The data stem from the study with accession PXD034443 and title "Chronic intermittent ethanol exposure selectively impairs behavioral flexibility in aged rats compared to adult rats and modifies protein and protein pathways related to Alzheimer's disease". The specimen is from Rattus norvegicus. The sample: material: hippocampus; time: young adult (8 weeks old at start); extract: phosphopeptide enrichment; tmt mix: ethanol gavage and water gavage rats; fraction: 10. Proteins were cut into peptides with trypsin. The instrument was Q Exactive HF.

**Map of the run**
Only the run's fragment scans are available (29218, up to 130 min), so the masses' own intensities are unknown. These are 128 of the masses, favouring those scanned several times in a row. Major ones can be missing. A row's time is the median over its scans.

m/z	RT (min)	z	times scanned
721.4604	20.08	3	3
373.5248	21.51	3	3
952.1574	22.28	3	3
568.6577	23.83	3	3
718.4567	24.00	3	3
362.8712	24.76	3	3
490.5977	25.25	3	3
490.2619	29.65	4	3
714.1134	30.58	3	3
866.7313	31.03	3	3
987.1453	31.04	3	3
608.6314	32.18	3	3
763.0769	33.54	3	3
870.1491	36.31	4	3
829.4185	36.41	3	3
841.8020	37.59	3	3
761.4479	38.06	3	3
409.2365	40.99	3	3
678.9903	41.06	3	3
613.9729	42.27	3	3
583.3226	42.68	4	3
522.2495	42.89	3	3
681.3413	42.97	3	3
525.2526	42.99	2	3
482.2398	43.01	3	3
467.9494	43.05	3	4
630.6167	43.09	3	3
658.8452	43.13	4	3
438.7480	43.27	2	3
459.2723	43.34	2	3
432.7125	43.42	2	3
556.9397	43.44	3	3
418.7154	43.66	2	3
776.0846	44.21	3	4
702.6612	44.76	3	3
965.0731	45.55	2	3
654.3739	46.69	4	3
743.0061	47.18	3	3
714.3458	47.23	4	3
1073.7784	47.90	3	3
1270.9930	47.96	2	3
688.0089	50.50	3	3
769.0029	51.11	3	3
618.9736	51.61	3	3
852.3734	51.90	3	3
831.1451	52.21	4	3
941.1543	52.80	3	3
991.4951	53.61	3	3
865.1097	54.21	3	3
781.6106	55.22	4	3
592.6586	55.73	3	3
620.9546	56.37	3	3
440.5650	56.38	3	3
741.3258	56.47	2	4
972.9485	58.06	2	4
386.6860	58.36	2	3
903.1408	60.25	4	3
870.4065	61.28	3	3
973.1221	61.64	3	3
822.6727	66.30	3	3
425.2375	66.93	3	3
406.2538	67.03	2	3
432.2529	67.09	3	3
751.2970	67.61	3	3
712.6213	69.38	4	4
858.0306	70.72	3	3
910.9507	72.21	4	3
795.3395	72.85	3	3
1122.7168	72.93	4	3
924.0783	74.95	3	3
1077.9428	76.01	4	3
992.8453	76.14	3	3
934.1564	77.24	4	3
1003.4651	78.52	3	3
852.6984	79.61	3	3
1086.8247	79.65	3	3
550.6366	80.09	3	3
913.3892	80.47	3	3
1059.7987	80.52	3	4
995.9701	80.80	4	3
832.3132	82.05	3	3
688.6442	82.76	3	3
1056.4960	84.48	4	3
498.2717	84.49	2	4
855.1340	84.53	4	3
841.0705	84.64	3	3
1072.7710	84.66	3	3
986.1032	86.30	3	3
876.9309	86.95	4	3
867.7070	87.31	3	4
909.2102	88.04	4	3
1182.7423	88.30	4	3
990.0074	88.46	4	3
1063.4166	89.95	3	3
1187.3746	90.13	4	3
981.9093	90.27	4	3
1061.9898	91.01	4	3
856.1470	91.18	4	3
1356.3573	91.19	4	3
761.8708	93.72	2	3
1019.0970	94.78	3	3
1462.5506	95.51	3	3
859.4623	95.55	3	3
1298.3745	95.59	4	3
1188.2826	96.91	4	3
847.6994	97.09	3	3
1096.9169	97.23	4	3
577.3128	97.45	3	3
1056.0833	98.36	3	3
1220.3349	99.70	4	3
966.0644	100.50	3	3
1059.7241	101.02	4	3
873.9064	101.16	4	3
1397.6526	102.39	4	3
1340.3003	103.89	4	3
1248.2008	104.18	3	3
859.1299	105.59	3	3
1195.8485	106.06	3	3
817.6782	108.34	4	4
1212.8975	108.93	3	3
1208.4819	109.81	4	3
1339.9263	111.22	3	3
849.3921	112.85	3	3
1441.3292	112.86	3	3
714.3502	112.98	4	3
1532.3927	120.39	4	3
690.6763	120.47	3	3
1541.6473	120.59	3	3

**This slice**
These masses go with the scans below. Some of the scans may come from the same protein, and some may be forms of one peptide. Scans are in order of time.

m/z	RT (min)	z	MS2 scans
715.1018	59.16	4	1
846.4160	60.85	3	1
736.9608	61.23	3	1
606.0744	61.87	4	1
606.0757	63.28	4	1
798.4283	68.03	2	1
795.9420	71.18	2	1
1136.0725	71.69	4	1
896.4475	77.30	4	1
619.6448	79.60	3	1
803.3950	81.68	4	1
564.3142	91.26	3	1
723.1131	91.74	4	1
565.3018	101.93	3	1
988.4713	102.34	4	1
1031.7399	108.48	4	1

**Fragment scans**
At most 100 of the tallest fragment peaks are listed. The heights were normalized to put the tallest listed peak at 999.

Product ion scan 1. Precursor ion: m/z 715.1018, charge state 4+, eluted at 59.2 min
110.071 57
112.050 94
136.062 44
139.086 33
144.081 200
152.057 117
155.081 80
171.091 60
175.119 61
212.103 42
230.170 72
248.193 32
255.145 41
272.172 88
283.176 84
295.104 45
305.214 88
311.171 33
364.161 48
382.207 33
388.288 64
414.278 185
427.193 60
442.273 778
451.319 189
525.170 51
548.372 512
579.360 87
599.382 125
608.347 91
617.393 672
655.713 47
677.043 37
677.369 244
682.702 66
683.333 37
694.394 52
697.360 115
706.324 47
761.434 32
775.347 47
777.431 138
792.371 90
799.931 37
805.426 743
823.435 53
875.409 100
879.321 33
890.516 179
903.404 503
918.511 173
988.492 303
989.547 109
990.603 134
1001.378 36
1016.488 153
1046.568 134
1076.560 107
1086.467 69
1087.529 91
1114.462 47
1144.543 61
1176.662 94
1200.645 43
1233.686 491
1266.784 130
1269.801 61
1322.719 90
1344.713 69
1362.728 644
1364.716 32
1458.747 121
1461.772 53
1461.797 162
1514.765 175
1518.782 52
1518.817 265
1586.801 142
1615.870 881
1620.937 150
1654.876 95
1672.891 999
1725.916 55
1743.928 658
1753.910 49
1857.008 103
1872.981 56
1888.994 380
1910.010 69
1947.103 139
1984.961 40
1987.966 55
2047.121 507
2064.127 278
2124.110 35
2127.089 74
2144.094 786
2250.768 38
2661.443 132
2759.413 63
What each peak is: 175.119 y(1) | 272.172 y(2) | 990.603 y(6) | 1176.662 y(8) | 1233.686 y(9) | 1362.728 y(10) | 1461.797 y(11) | 1518.817 y(12) | 1615.870 y(13) | 1672.891 y(14) | 1743.928 y(15) | 1857.008 y(16) | 442.273 b(1) | 706.324 b(3) | 1001.378 b(5) | 1114.462 b(6) | 255.145 y(2)-NH3 | 1344.713 y(10)-H2O | 799.931 y(13)-NH3++ | 1654.876 y(14)-H2O | 1725.916 y(15)-H2O | 608.347 b(3)-H3PO4 | 775.347 b(4)-H3PO4 | 903.404 b(5)-H3PO4 | 1016.488 b(6)-H3PO4 | 1087.529 b(7)-H3PO4 | 1144.543 b(8)-H3PO4 | 414.278 a(1) | 1086.467 a(6) | 155.081 GP internal | 212.103 GPG internal | 311.171 GPGV internal | 110.071 imm(H) | 305.214 intact tag
Best match: (+304.21)-HPS(+79.97)S(+79.97)QLAGPGVEGGEGTQK(+304.21)PR
Reliability: near certain, 99%
Close rivals: none found
Protein: Proline-rich transmembrane protein 2 (Prrt2, D3ZFB6)

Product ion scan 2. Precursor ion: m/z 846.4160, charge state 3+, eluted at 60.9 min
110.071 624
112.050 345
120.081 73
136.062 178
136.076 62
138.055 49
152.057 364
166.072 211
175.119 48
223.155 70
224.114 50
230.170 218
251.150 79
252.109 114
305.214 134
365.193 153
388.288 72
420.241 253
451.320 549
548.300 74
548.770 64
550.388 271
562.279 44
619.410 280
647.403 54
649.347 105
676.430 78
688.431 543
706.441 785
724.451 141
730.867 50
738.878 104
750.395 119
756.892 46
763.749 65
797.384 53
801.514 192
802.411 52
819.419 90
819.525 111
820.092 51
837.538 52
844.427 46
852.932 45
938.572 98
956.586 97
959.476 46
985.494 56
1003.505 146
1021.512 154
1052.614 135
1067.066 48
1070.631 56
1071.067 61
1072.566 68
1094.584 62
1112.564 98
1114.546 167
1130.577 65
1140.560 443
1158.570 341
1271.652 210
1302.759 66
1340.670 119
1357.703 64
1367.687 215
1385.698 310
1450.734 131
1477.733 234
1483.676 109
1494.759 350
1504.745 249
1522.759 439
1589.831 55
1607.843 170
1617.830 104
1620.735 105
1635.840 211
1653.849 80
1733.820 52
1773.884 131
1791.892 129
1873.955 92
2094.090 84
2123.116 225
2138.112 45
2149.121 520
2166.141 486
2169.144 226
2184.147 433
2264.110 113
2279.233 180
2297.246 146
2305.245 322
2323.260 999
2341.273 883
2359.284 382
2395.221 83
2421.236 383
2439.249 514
What each peak is: 451.320 y(1) | 550.388 y(2) | 420.241 b(1) | 548.300 b(2) | 649.347 b(3) | 750.395 b(4) | 1483.676 b(10) | 1620.735 b(11) | 1733.820 b(12) | 619.410 y(3)-H3PO4 | 706.441 y(4)-H3PO4 | 819.525 y(5)-H3PO4 | 956.586 y(6)-H3PO4 | 1070.631 y(7)-H3PO4 | 802.411 y(11)-NH3++ | 819.419 b(5)-H3PO4 | 1021.512 b(7)-H3PO4 | 1158.570 b(8)-H3PO4 | 1271.652 b(9)-H3PO4 | 1385.698 b(10)-H3PO4 | 1522.759 b(11)-H3PO4 | 1635.840 b(12)-H3PO4 | 365.193 HIN internal | 110.071 imm(H) | 305.214 intact tag
Best match: (+304.21)-DQTTS(+79.97)TTHINHISS(+79.97)VK(+304.21)
Reliability: toss-up, 45%
Close rivals: (+304.21)-DQTTSTT(+79.97)HINHISS(+79.97)VK(+304.21) (long shot, 20%); (+304.21)-DQTTST(+79.97)THINHISS(+79.97)VK(+304.21) (long shot, 20%); (+304.21)-DQTTS(+79.97)TTHINHIS(+79.97)SVK(+304.21) (long shot, 5%)
Same sequence; the site is what is uncertain.
Protein: Family with sequence similarity 171, member B (Fam171b, D3ZTG3)

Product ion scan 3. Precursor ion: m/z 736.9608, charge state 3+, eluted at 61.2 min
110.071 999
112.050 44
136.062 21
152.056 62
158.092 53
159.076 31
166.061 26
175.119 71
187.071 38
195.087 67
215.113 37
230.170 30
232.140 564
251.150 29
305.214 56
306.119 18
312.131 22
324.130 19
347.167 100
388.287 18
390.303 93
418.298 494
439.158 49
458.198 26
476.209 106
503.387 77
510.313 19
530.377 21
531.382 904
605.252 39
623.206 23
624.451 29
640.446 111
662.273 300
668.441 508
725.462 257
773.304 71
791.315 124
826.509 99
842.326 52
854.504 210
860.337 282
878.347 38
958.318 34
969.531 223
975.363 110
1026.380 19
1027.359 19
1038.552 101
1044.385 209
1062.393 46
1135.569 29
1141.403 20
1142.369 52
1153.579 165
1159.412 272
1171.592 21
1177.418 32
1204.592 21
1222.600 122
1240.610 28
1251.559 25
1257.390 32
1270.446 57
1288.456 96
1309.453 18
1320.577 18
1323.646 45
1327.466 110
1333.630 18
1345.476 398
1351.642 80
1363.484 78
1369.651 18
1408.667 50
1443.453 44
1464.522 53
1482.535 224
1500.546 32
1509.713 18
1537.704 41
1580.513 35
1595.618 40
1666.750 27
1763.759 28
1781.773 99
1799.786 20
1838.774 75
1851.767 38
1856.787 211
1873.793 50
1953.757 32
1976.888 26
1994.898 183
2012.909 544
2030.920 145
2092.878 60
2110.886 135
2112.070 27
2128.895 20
What each peak is: 175.119 y(1) | 232.140 y(2) | 347.167 y(3) | 476.209 y(4) | 605.252 y(5) | 662.273 y(6) | 791.315 y(7) | 958.318 y(8) | 418.298 b(1) | 531.382 b(2) | 668.441 b(3) | 725.462 b(4) | 854.504 b(5) | 969.531 b(6) | 1251.559 b(8) | 158.092 y(1)-NH3 | 215.113 y(2)-NH3 | 458.198 y(4)-H2O | 773.304 y(7)-H2O | 860.337 y(8)-H3PO4 | 975.363 y(9)-H3PO4 | 1142.369 y(10)-H3PO4 | 1257.390 y(11)-H3PO4 | 1443.453 y(13)-H3PO4 | 1580.513 y(14)-H3PO4 | 1038.552 b(7)-H3PO4 | 1153.579 b(8)-H3PO4 | 1320.577 b(9)-H3PO4 | 390.303 a(1) | 503.387 a(2) | 640.446 a(3) | 826.509 a(5) | 159.076 GE-CO internal | 187.071 GE internal | 195.087 HG internal | 251.150 IH internal | 306.119 HGE-H2O internal | 324.130 HGE internal | 439.158 HGED internal | 110.071 imm(H) | 305.214 intact tag
Best match: (+304.21)-LIHGEDS(+79.97)DS(+79.97)EGEEDGR
Reliability: near certain, 99%
Close rivals: none found
Protein: (E3-independent) E2 ubiquitin-conjugating enzyme (Ube2o, A0A8I6A0W6)

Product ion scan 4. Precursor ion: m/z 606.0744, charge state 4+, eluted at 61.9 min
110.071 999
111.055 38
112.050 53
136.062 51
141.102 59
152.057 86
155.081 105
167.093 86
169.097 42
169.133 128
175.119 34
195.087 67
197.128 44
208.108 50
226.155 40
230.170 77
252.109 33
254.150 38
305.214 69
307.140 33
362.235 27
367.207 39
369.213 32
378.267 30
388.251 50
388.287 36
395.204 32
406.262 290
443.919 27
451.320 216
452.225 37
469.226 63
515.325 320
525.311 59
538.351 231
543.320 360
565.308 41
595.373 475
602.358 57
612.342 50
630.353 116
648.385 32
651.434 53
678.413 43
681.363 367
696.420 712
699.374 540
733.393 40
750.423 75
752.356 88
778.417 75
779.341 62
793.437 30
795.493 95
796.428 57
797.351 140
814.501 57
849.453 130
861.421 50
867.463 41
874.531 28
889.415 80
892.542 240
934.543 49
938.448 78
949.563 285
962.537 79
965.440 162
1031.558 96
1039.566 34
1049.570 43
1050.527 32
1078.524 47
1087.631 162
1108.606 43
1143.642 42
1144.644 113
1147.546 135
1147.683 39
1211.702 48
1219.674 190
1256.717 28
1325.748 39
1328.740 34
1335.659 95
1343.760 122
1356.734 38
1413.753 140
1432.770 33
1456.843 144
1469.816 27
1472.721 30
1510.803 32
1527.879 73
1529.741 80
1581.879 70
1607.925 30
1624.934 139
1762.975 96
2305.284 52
What each peak is: 451.320 y(1) | 538.351 y(2) | 595.373 y(3) | 696.420 y(4) | 795.493 y(5) | 892.542 y(6) | 949.563 y(7) | 1143.642 y(9) | 1256.717 y(10) | 1343.760 y(11) | 1456.843 y(12) | 1527.879 y(13) | 1624.934 y(14) | 406.262 b(1) | 543.320 b(2) | 630.353 b(3) | 797.351 b(4) | 965.440 b(6) | 1078.524 b(7) | 1335.659 b(10) | 1472.721 b(11) | 1529.741 b(12) | 678.413 y(4)-H2O | 874.531 y(6)-H2O | 1325.748 y(11)-H2O | 525.311 b(2)-H2O | 612.342 b(3)-H2O | 699.374 b(4)-H3PO4 | 779.341 b(4)-H2O | 796.428 b(5)-H3PO4 | 867.463 b(6)-H3PO4 | 1147.546 b(8)-H2O | 378.267 a(1) | 515.325 a(2) | 602.358 a(3) | 1050.527 a(7) | 141.102 PA-CO internal | 155.081 GP internal | 167.093 GH-CO internal | 169.097 PA internal | 169.133 PV-CO internal | 195.087 GH internal | 197.128 PV internal | 252.109 GHG internal | 254.150 GPV internal | 369.213 PALS internal | 395.204 SLGH internal | 110.071 imm(H) | 305.214 intact tag
Best match: (+304.21)-THSS(+79.97)PALSLGHGPVTGSK(+304.21)
Reliability: very likely, 95%
Close rivals: none found
Protein: Pleckstrin and Sec7 domain containing 2 (Psd2, A0ABK0L6K1)
Probable co-eluting peptide: (+304.21)-TEGC(+57.02)HLYLSK(+304.21)/3 at m/z 606.00, with 651.434 y(3) | 752.356 b(4) | 814.501 y(4) | 889.415 b(5)

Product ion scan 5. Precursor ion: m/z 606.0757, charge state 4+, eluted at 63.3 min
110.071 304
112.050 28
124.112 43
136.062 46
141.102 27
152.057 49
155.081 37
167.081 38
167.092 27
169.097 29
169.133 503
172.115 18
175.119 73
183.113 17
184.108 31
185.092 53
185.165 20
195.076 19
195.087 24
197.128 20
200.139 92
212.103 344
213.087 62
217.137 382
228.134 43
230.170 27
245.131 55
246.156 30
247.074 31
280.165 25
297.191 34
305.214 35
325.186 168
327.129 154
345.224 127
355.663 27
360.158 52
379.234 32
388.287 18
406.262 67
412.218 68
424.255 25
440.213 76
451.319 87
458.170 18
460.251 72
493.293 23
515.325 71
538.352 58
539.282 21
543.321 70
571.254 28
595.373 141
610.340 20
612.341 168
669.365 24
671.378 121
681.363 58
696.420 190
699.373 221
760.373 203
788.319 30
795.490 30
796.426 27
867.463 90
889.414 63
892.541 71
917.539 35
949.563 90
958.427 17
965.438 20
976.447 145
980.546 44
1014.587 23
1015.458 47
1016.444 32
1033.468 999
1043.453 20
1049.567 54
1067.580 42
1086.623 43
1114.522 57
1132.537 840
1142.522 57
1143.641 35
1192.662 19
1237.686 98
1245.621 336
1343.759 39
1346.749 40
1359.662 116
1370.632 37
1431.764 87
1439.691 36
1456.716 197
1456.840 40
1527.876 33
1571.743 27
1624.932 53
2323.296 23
The same precursor as scan 4. A modification may sit on another residue here, which would move the fragments between the two sites. Shared peaks include scan 4's y(5), y(6), y(7), y(9), y(11), y(12), y(13) and y(14).
What each peak is: 451.319 y(1) | 538.352 y(2) | 595.373 y(3) | 696.420 y(4) | 795.490 y(5) | 892.541 y(6) | 949.563 y(7) | 1086.623 y(8) | 1143.641 y(9) | 1343.759 y(11) | 1456.840 y(12) | 1527.876 y(13) | 1624.932 y(14) | 406.262 b(1) | 543.321 b(2) | 355.663 b(3)++ | 965.438 b(6) | 612.341 b(3)-H3PO4 | 699.373 b(4)-H3PO4 | 796.426 b(5)-H3PO4 | 867.463 b(6)-H3PO4 | 980.546 b(7)-H3PO4 | 1067.580 b(8)-H3PO4 | 1237.686 b(10)-H3PO4 | 1431.764 b(12)-H3PO4 | 515.325 a(2) | 110.071 imm(H) | 305.214 intact tag
Best match: (+304.21)-THS(+79.97)SPALSLGHGPVTGSK(+304.21)
Reliability: very likely, 85%
Close rivals: (+304.21)-THSS(+79.97)PALSLGHGPVTGSK(+304.21) (long shot, 15%)
Same sequence; the site is what is uncertain.
Protein: Pleckstrin and Sec7 domain containing 2 (Psd2, A0ABK0L6K1)

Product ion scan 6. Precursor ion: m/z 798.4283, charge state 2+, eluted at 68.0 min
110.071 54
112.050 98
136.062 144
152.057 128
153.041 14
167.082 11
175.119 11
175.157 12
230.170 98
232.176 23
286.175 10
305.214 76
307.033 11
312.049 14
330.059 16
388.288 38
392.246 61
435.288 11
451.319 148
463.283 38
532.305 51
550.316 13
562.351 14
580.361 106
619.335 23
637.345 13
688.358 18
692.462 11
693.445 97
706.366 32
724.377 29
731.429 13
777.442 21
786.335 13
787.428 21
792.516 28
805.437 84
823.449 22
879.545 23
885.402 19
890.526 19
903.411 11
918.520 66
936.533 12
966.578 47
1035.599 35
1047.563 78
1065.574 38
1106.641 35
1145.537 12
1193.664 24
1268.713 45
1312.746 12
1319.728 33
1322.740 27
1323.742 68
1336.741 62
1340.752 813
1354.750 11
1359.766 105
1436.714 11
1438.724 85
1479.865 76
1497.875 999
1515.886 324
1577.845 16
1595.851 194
What each peak is: 451.319 y(1) | 580.361 y(2) | 693.445 y(3) | 792.516 y(4) | 879.545 y(5) | 966.578 y(6) | 392.246 b(1) | 463.283 b(2) | 903.411 b(6) | 1145.537 b(8) | 562.351 y(2)-H2O | 1035.599 y(7)-H3PO4 | 1106.641 y(8)-H3PO4 | 532.305 b(3)-H3PO4 | 619.335 b(4)-H3PO4 | 706.366 b(5)-H3PO4 | 786.335 b(5)-H2O | 805.437 b(6)-H3PO4 | 885.402 b(6)-H2O | 918.520 b(7)-H3PO4 | 1047.563 b(8)-H3PO4 | 435.288 a(2) | 1595.851 prec | 305.214 intact tag
Best match: (+304.21)-SAS(+79.97)SSVIEK(+304.21)
Reliability: very likely, 85%
Close rivals: (+304.21)-SASS(+79.97)SVIEK(+304.21) (long shot, 10%)
Same sequence; the site is what is uncertain.
Protein: Protein phosphatase 1 regulatory subunit (Ppp1r12c, A0A0G2K4R1)

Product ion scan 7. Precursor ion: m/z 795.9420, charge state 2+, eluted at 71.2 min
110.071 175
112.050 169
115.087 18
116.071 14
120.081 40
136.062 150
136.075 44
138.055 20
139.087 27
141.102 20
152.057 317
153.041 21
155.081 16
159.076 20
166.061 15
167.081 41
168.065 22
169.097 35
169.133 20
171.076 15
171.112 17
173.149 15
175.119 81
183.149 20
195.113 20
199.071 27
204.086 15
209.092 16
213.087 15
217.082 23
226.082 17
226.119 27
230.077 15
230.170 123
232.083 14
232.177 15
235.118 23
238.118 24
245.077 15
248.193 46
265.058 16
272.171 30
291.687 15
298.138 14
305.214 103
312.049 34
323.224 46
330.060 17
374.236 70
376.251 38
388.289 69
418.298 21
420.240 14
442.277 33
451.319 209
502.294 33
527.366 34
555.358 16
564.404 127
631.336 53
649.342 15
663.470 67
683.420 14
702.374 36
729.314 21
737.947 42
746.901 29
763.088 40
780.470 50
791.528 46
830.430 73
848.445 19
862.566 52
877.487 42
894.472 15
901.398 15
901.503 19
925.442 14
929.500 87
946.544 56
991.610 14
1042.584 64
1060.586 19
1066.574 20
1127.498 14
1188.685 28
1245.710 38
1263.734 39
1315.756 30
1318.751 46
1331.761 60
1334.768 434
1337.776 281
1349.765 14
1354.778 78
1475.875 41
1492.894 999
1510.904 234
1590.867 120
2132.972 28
What each peak is: 451.319 y(1) | 564.404 y(2) | 663.470 y(3) | 791.528 y(4) | 862.566 y(5) | 991.610 y(6) | 729.314 b(3) | 502.294 b(2)-H3PO4 | 631.336 b(3)-H3PO4 | 702.374 b(4)-H3PO4 | 830.430 b(5)-H3PO4 | 929.500 b(6)-H3PO4 | 1042.584 b(7)-H3PO4 | 1590.867 prec | 305.214 intact tag
Best match: (+304.21)-S(+79.97)QEAQVLK(+304.21)
Reliability: very likely, 90%
Close rivals: none found
Protein: Stathmin-2 (Stmn2, P21818)

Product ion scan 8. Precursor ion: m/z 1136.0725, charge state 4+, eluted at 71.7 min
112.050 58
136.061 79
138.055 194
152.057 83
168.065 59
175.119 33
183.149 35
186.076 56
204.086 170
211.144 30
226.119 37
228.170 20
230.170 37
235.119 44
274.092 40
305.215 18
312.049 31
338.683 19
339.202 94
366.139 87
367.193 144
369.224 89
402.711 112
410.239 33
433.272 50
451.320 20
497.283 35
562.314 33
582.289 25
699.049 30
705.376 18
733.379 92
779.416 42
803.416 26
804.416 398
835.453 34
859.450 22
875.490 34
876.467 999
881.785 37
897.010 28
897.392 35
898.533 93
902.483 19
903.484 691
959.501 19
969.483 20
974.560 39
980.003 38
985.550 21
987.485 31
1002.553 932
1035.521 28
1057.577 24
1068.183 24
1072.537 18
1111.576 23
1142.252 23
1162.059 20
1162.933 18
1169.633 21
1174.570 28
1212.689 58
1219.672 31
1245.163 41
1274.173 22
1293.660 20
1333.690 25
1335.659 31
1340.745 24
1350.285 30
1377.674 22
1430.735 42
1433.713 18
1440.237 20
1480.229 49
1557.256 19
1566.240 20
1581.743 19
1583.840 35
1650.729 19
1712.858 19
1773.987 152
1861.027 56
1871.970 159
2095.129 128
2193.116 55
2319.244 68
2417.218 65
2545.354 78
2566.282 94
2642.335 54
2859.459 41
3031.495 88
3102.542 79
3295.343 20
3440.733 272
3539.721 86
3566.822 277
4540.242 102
What each peak is: 175.119 y(1) | 369.224 y(3) | 497.283 y(5) | 779.416 y(8) | 876.467 y(9) | 1871.970 y(15) | 980.003 y(16)++ | 2193.116 y(18) | 1293.660 y(22)++ | 881.785 y(23)+++ | 3539.721 y(32) | 433.272 b(1) | 562.314 b(2) | 733.379 b(4) | 804.416 b(5) | 903.484 b(6) | 1002.553 b(7) | 1212.689 b(9) | 1340.745 b(10) | 1583.840 b(13) | 1335.659 b(24)++ | 959.501 y(10)-H3PO4 | 1773.987 y(15)-H3PO4 | 1861.027 y(16)-H3PO4 | 2095.129 y(18)-H3PO4 | 2545.354 y(23)-H3PO4 | 1430.735 y(26)-H3PO4++ | 875.490 a(6) | 974.560 a(7) | 1111.576 prec-H3PO4++++ | 183.149 PL-CO internal | 211.144 PL internal | 226.119 PQ internal | 235.119 PH internal | 339.202 PLQ internal | 410.239 PLQA internal | 582.289 PLQAGD internal | 305.215 intact tag
Best match: (+304.21)-QENGAVVPLQAGDGEEGPAPQPHSPPSTK(+304.21)T(+79.97)PPANGAPPR
Reliability: likely, 65%
Close rivals: (+304.21)-QENGAVVPLQAGDGEEGPAPQPHSPPS(+79.97)TK(+304.21)TPPANGAPPR (long shot, 25%); (+304.21)-QENGAVVPLQAGDGEEGPAPQPHSPPST(+79.97)K(+304.21)TPPANGAPPR (long shot, 10%)
Same sequence; the site is what is uncertain.
Protein: Proline-rich transmembrane protein 2 (Prrt2, D3ZFB6)

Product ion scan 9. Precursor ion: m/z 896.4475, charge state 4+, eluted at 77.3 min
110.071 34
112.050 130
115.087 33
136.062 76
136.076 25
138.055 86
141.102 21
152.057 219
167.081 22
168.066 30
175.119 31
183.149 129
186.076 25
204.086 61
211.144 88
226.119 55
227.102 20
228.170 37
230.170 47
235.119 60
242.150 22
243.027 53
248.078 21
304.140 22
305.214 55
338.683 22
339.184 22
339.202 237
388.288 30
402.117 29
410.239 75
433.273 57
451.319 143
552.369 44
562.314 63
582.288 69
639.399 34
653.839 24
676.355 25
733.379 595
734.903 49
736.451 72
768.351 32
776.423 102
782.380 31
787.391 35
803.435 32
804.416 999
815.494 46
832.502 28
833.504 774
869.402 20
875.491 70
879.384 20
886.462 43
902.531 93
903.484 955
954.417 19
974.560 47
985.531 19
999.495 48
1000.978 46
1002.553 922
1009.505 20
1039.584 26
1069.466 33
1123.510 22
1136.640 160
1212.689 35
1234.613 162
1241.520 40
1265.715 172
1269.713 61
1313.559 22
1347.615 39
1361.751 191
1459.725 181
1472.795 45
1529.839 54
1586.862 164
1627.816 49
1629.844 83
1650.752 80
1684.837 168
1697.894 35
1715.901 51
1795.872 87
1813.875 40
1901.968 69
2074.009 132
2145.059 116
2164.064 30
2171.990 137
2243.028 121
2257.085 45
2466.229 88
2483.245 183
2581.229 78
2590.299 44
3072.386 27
What each peak is: 451.319 y(1) | 552.369 y(2) | 639.399 y(3) | 736.451 y(4) | 833.504 y(5) | 1234.613 y(8) | 1459.725 y(10) | 1627.816 y(12) | 1684.837 y(13) | 1813.875 y(14) | 2171.990 y(18) | 2243.028 y(19) | 2581.229 y(22) | 433.273 b(1) | 562.314 b(2) | 676.355 b(3) | 733.379 b(4) | 804.416 b(5) | 903.484 b(6) | 1002.553 b(7) | 1212.689 b(9) | 815.494 y(5)-H2O | 902.531 y(6)-H3PO4 | 1039.584 y(7)-H3PO4 | 1136.640 y(8)-H3PO4 | 1361.751 y(10)-H3PO4 | 1529.839 y(12)-H3PO4 | 1586.862 y(13)-H3PO4 | 1715.901 y(14)-H3PO4 | 1795.872 y(14)-H2O | 1901.968 y(16)-H3PO4 | 2074.009 y(18)-H3PO4 | 2145.059 y(19)-H3PO4 | 2483.245 y(22)-H3PO4 | 787.391 b(5)-NH3 | 886.462 b(6)-NH3 | 985.531 b(7)-NH3 | 776.423 a(5) | 875.491 a(6) | 974.560 a(7) | 183.149 PL-CO internal | 211.144 PL internal | 226.119 PQ internal | 235.119 PH internal | 242.150 LQ internal | 339.202 PLQ internal | 402.117 PHS(+79.97) internal | 410.239 PLQA internal | 582.288 PLQAGD internal | 110.071 imm(H) | 305.214 intact tag
Best match: (+304.21)-QENGAVVPLQAGDGEEGPAPQPHS(+79.97)PPSTK(+304.21)
Reliability: near certain, 99%
Close rivals: none found
Protein: Proline-rich transmembrane protein 2 (Prrt2, D3ZFB6)

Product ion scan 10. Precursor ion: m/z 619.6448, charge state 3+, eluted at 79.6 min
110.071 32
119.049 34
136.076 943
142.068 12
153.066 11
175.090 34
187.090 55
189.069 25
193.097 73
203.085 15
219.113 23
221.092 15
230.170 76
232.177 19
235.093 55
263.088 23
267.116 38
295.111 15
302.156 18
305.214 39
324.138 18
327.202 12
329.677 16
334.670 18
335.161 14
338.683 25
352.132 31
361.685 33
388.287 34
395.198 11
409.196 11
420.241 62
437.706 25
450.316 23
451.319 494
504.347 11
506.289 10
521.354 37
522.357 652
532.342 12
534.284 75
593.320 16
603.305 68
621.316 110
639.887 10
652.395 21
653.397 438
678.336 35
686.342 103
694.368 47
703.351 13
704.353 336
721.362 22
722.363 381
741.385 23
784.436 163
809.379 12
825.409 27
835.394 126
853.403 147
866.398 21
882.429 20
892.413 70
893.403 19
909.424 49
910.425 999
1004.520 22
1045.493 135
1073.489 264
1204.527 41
What each peak is: 451.319 y(1) | 522.357 y(2) | 653.397 y(3) | 327.202 y(3)++ | 784.436 y(4) | 1004.520 y(6) | 420.241 b(1) | 534.284 b(2) | 621.316 b(3) | 722.363 b(4) | 853.403 b(5) | 910.425 b(6) | 1073.489 b(7) | 1204.527 b(8) | 504.347 y(2)-H2O | 603.305 b(3)-H2O | 704.353 b(4)-H2O | 835.394 b(5)-H2O | 892.413 b(6)-H2O | 893.403 b(6)-NH3 | 506.289 a(2) | 593.320 a(3) | 694.368 a(4) | 825.409 a(5) | 882.429 a(6) | 1045.493 a(7) | 175.090 MA-CO internal | 189.069 MG internal | 193.097 GY-CO internal | 203.085 MA internal | 221.092 GY internal | 235.093 MM-CO internal | 263.088 MM internal | 267.116 YM-CO internal | 295.111 YM internal | 352.132 MGY internal | 136.076 imm(Y) | 305.214 intact tag
Best match: (+304.21)-DNSTMGYMMAK(+304.21)
Reliability: near certain, 99%
Close rivals: none found
Protein: Heat shock protein HSP 90-beta (Hsp90ab1, P34058)

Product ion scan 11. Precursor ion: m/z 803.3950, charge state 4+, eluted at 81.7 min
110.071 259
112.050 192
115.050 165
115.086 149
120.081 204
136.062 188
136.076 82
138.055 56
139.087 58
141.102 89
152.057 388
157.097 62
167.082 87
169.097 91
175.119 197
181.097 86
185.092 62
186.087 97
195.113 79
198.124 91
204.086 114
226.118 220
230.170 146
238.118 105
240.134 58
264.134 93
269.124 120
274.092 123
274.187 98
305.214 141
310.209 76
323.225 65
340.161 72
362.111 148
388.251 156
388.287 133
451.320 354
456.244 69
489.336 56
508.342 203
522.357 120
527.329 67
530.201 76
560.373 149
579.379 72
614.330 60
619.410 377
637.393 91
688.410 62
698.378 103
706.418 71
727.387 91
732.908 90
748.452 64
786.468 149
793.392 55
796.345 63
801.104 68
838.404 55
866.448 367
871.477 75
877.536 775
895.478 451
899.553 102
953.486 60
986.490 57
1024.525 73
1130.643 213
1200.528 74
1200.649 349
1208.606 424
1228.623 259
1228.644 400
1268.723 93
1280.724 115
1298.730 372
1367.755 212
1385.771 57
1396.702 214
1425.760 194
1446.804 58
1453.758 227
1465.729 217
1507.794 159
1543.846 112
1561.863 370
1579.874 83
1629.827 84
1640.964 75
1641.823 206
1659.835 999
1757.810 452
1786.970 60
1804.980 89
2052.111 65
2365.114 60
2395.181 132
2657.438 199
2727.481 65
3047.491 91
What each peak is: 451.320 y(1) | 522.357 y(2) | 619.410 y(3) | 310.209 y(3)++ | 748.452 y(4) | 489.336 b(2) | 560.373 b(3) | 786.468 b(5) | 899.553 b(6) | 1640.964 b(10) | 895.478 b(11)-H2O++ | 953.486 b(12)-NH3++ | 2365.114 b(16)-H3PO4 | 110.071 imm(H) | 305.214 intact tag
Best match: (+304.21)-IAAPELHK(+304.21)GDS(+79.97)DS(+79.97)EEDEPAK(+304.21)
Reliability: very likely, 90%
Close rivals: none found
Protein: Papillary renal cell carcinoma (Translocation-associated) (Predicted) (Prcc, A0A9K3Y8G4)

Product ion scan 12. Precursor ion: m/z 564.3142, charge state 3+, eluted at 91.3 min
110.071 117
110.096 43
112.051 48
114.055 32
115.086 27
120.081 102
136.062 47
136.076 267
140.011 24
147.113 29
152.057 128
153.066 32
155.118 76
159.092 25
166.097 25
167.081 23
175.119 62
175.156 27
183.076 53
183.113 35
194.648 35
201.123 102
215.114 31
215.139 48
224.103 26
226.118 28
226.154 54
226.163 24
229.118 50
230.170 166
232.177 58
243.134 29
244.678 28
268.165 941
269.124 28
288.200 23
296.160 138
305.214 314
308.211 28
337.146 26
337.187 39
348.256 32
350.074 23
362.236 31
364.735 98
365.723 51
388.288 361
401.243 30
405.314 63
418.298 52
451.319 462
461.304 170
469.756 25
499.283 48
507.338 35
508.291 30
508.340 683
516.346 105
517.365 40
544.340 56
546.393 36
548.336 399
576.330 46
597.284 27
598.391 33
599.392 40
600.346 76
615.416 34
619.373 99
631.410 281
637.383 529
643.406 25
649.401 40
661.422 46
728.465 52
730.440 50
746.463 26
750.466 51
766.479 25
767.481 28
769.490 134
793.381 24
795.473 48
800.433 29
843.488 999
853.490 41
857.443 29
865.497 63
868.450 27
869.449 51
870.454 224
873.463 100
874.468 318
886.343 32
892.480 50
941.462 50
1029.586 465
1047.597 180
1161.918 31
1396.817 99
What each peak is: 451.319 y(1) | 226.163 y(1)++ | 508.340 y(2) | 637.383 y(3) | 750.466 y(4) | 865.497 y(5) | 649.401 y(6)++ | 114.055 b(1) | 941.462 b(5) | 619.373 y(3)-H2O | 183.076 b(2)-H3PO4 | 296.160 b(3)-H3PO4 | 728.465 b(4)-H3PO4 | 364.735 b(4)-H3PO4++ | 843.488 b(5)-H3PO4 | 661.422 LK(+304.21)D internal | 305.214 intact tag
Best match: (+42.01)-AS(+79.97)LK(+304.21)DLEGK(+304.21)
Reliability: near certain, 99%
Close rivals: none found
Protein: Fatty acid-binding protein 5 (Fabp5, P55053)

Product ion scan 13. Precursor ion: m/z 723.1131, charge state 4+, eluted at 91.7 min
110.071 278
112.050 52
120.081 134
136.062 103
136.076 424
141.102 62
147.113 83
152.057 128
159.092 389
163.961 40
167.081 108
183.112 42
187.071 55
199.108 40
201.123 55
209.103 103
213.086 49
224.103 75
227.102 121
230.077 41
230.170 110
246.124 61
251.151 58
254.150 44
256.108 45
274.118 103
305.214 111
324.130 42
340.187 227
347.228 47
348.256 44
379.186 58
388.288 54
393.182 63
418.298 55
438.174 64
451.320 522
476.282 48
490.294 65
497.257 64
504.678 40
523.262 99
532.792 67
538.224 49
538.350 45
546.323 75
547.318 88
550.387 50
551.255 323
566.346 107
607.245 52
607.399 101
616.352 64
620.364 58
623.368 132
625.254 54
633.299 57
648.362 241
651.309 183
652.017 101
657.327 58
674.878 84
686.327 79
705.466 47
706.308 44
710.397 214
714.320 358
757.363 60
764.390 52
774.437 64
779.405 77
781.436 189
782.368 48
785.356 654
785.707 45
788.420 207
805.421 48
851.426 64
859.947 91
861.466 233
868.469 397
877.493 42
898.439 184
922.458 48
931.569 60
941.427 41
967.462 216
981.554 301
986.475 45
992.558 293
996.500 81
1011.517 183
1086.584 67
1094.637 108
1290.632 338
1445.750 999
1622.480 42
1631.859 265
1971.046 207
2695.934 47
What each peak is: none
Best match: no reliable match

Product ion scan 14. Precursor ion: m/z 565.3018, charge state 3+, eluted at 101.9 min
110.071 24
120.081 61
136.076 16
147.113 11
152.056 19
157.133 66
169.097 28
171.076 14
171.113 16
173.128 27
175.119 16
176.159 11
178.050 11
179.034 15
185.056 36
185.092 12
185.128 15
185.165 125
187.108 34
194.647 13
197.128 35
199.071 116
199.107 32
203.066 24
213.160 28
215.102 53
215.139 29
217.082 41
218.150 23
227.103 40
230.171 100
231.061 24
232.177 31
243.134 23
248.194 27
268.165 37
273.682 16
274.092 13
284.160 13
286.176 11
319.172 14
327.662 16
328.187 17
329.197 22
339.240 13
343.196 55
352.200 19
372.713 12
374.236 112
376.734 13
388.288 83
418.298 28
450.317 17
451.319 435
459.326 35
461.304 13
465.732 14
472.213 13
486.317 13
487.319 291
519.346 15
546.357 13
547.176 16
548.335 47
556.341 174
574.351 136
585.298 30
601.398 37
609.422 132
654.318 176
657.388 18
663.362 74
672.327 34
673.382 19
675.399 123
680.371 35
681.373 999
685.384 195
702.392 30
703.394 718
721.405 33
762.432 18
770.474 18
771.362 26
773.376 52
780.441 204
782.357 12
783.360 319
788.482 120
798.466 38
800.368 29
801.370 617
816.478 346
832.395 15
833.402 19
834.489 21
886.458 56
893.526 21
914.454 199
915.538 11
What each peak is: 451.319 y(1) | 681.373 y(3) | 780.441 y(4) | 893.526 y(5) | 472.213 b(1) | 585.298 b(2) | 672.327 b(3) | 801.370 b(4) | 914.454 b(5) | 548.335 y(2)-H2O | 663.362 y(3)-H2O | 762.432 y(4)-H2O | 487.319 b(2)-H3PO4 | 574.351 b(3)-H3PO4 | 654.318 b(3)-H2O | 703.394 b(4)-H3PO4 | 783.360 b(4)-H2O | 816.478 b(5)-H3PO4 | 915.538 b(6)-H3PO4 | 773.376 a(4) | 886.458 a(5) | 185.165 LV-CO internal | 187.108 VD-CO internal | 199.071 SE-H2O internal | 203.066 DD-CO internal | 213.160 LV internal | 215.102 VD internal | 215.139 EL-CO internal | 217.082 SE internal | 231.061 DD internal | 243.134 EL internal | 328.187 LVD internal
Best match: (+304.21)-S(+79.97)LSELVDDK(+304.21)
Reliability: near certain, 99%
Close rivals: none found
Protein: Pleckstrin and Sec7 domain containing 2 (Psd2, A0ABK0L6K1)

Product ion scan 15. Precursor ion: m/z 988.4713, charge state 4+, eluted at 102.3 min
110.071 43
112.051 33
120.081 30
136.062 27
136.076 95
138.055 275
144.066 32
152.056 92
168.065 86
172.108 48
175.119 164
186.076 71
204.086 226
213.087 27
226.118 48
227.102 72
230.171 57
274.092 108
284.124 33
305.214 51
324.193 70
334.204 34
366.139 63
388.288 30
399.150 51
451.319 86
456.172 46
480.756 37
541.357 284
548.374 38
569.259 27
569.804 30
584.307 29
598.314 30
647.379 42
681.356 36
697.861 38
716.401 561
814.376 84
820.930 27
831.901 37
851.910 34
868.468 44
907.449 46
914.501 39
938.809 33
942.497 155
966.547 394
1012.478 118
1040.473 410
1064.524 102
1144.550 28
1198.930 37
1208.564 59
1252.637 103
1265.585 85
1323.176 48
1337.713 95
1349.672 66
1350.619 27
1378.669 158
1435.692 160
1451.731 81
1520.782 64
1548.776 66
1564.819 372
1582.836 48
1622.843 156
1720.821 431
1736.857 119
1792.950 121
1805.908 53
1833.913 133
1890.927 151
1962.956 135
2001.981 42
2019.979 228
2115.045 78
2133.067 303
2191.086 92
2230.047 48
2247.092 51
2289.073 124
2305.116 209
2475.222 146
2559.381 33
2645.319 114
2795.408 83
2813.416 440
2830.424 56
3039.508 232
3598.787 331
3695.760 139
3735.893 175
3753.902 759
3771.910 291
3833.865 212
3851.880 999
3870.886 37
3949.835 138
What each peak is: 175.119 y(1) | 541.357 y(4) | 1064.524 y(9) | 1350.619 y(13) | 831.901 y(17)++ | 647.379 b(3) | 324.193 b(3)++ | 814.376 b(4) | 1040.473 b(6) | 1208.564 b(8) | 1265.585 b(9) | 1378.669 b(10) | 1435.692 b(11) | 1548.776 b(12) | 1720.821 b(14) | 1833.913 b(15) | 1890.927 b(16) | 2289.073 b(20) | 334.204 y(6)-H3PO4++ | 966.547 y(9)-H3PO4 | 569.804 y(11)-H3PO4++ | 598.314 y(12)-H3PO4++ | 1252.637 y(13)-H3PO4 | 697.861 y(15)-H3PO4++ | 1451.731 y(16)-H3PO4 | 1564.819 y(17)-H3PO4 | 1736.857 y(19)-H3PO4 | 1962.956 y(21)-H3PO4 | 2019.979 y(22)-H3PO4 | 2133.067 y(23)-H3PO4 | 2305.116 y(25)-H3PO4 | 2475.222 y(27)-H3PO4 | 2645.319 y(29)-H3PO4 | 1323.176 y(29)-H3PO4++ | 2813.416 y(31)-H3PO4 | 3039.508 y(33)-H3PO4 | 716.401 b(4)-H3PO4 | 942.497 b(6)-H3PO4 | 584.307 b(9)-H3PO4++ | 1337.713 b(11)-H3PO4 | 1622.843 b(14)-H3PO4 | 851.910 b(14)-H2O++ | 868.468 b(15)-H3PO4++ | 1792.950 b(16)-H3PO4 | 2191.086 b(20)-H3PO4 | 1012.478 a(6) | 1520.782 a(12) | 1805.908 a(15) | 226.118 PAG internal | 227.102 PE internal | 284.124 GPE internal | 399.150 PEGD internal | 569.259 PEGDLG internal | 305.214 intact tag
Best match: (+304.21)-ARDS(+79.97)PEPAGLGIGDIGPEGDLGAAGGGDGELGS(+79.97)PLRR
Reliability: near certain, 99%
Close rivals: none found
Protein: Pleckstrin and Sec7 domain containing 2 (Psd2, A0ABK0L6K1)

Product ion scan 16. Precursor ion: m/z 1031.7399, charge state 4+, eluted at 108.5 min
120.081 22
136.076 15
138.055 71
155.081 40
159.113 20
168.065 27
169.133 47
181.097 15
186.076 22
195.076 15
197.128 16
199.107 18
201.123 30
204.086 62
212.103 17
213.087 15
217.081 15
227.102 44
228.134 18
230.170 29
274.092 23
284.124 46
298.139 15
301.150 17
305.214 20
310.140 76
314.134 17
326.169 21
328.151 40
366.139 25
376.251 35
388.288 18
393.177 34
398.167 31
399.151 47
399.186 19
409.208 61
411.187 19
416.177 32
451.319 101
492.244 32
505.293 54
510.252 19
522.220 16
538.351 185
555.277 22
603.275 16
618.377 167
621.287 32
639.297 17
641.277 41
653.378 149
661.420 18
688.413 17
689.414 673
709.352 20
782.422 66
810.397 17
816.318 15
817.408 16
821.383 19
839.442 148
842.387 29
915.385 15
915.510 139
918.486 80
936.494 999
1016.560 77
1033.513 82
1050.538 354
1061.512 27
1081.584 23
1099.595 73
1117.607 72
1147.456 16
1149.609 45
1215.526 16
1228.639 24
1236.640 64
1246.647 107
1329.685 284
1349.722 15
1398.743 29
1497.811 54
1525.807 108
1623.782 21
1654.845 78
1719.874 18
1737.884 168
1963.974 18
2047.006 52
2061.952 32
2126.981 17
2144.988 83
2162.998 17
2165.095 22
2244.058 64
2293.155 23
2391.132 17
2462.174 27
What each peak is: 451.319 y(1) | 538.351 y(2) | 653.378 y(3) | 782.422 y(4) | 839.442 y(5) | 936.494 y(6) | 1050.538 y(7) | 1149.609 y(8) | 1236.640 y(9) | 1349.722 y(10) | 376.251 b(1) | 505.293 b(2) | 618.377 b(3) | 689.414 b(4) | 915.510 b(6) | 1016.560 b(7) | 1117.607 b(8) | 1246.647 b(9) | 1623.782 b(12) | 918.486 y(6)-H2O | 1033.513 y(7)-NH3 | 1099.595 b(8)-H2O | 1228.639 b(9)-H2O | 1329.685 b(10)-H3PO4 | 1525.807 b(12)-H3PO4 | 1654.845 b(13)-H3PO4 | 2061.952 b(16)-H3PO4 | 2162.998 b(17)-H3PO4 | 661.420 a(4) | 155.081 PG internal | 169.133 PV-CO internal | 197.128 PV internal | 199.107 PE-CO internal | 201.123 TV internal | 212.103 NP internal | 217.081 TD internal | 227.102 PE internal | 228.134 VQ internal | 284.124 PGE internal | 298.139 APE internal | 301.150 QAT internal | 310.140 PET-H2O internal | 326.169 PVE internal | 328.151 PET internal | 398.167 NPGE internal | 399.151 PGED internal | 399.186 APET internal | 416.177 QATD internal | 555.277 PETVQ internal | 305.214 intact tag
Best match: (+304.21)-AELAPETTET(+79.97)PVET(+79.97)PETVQATDLSVNPGEDSK(+304.21)
Reliability: very likely, 90%
Close rivals: (+304.21)-AELAPETTET(+79.97)PVETPET(+79.97)VQATDLSVNPGEDSK(+304.21) (long shot, 5%)
Same sequence; the site is what is uncertain.
Protein: Proline-rich transmembrane protein 2 (Prrt2, D3ZFB6)

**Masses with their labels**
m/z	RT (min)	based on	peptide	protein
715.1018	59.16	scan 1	(+304.21)-HPS(+79.97)S(+79.97)QLAGPGVEGGEGTQK(+304.21)PR	Prrt2
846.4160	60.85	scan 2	(+304.21)-DQTTS(+79.97)TTHINHISS(+79.97)VK(+304.21) (site uncertain)	Fam171b
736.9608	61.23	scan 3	(+304.21)-LIHGEDS(+79.97)DS(+79.97)EGEEDGR	Ube2o
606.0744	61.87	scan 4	(+304.21)-THSS(+79.97)PALSLGHGPVTGSK(+304.21)	Psd2
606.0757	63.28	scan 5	(+304.21)-THS(+79.97)SPALSLGHGPVTGSK(+304.21) (site uncertain)	Psd2
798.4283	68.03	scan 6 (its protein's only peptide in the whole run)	(+304.21)-SAS(+79.97)SSVIEK(+304.21) (site uncertain)	Ppp1r12c (rests on one peptide)
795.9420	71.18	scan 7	(+304.21)-S(+79.97)QEAQVLK(+304.21)	Stmn2
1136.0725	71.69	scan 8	(+304.21)-QENGAVVPLQAGDGEEGPAPQPHSPPSTK(+304.21)T(+79.97)PPANGAPPR (site uncertain)	Prrt2
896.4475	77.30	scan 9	(+304.21)-QENGAVVPLQAGDGEEGPAPQPHS(+79.97)PPSTK(+304.21)	Prrt2
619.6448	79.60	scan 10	(+304.21)-DNSTMGYMMAK(+304.21)	Hsp90ab1
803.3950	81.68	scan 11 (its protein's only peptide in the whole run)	(+304.21)-IAAPELHK(+304.21)GDS(+79.97)DS(+79.97)EEDEPAK(+304.21)	Prcc (rests on one peptide)
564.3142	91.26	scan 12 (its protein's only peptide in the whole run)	(+42.01)-AS(+79.97)LK(+304.21)DLEGK(+304.21)	Fabp5 (rests on one peptide)
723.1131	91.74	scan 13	unknown	-
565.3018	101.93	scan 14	(+304.21)-S(+79.97)LSELVDDK(+304.21)	Psd2
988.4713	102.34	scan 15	(+304.21)-ARDS(+79.97)PEPAGLGIGDIGPEGDLGAAGGGDGELGS(+79.97)PLRR	Psd2
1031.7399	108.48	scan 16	(+304.21)-AELAPETTET(+79.97)PVET(+79.97)PETVQATDLSVNPGEDSK(+304.21) (site uncertain)	Prrt2

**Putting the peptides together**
- Scans 1, 8, 9 and 16: 4 peptides of Proline-rich transmembrane protein 2 (Prrt2, D3ZFB6). These scans cover residues 65-96, 183-221 and 250-270 of its 344 residues.
- Scans 4, 5, 14 and 15: 3 peptides of Pleckstrin and Sec7 domain containing 2 (Psd2, A0ABK0L6K1). These scans cover residues 249-285, 536-544 and 806-823 of its 833 residues.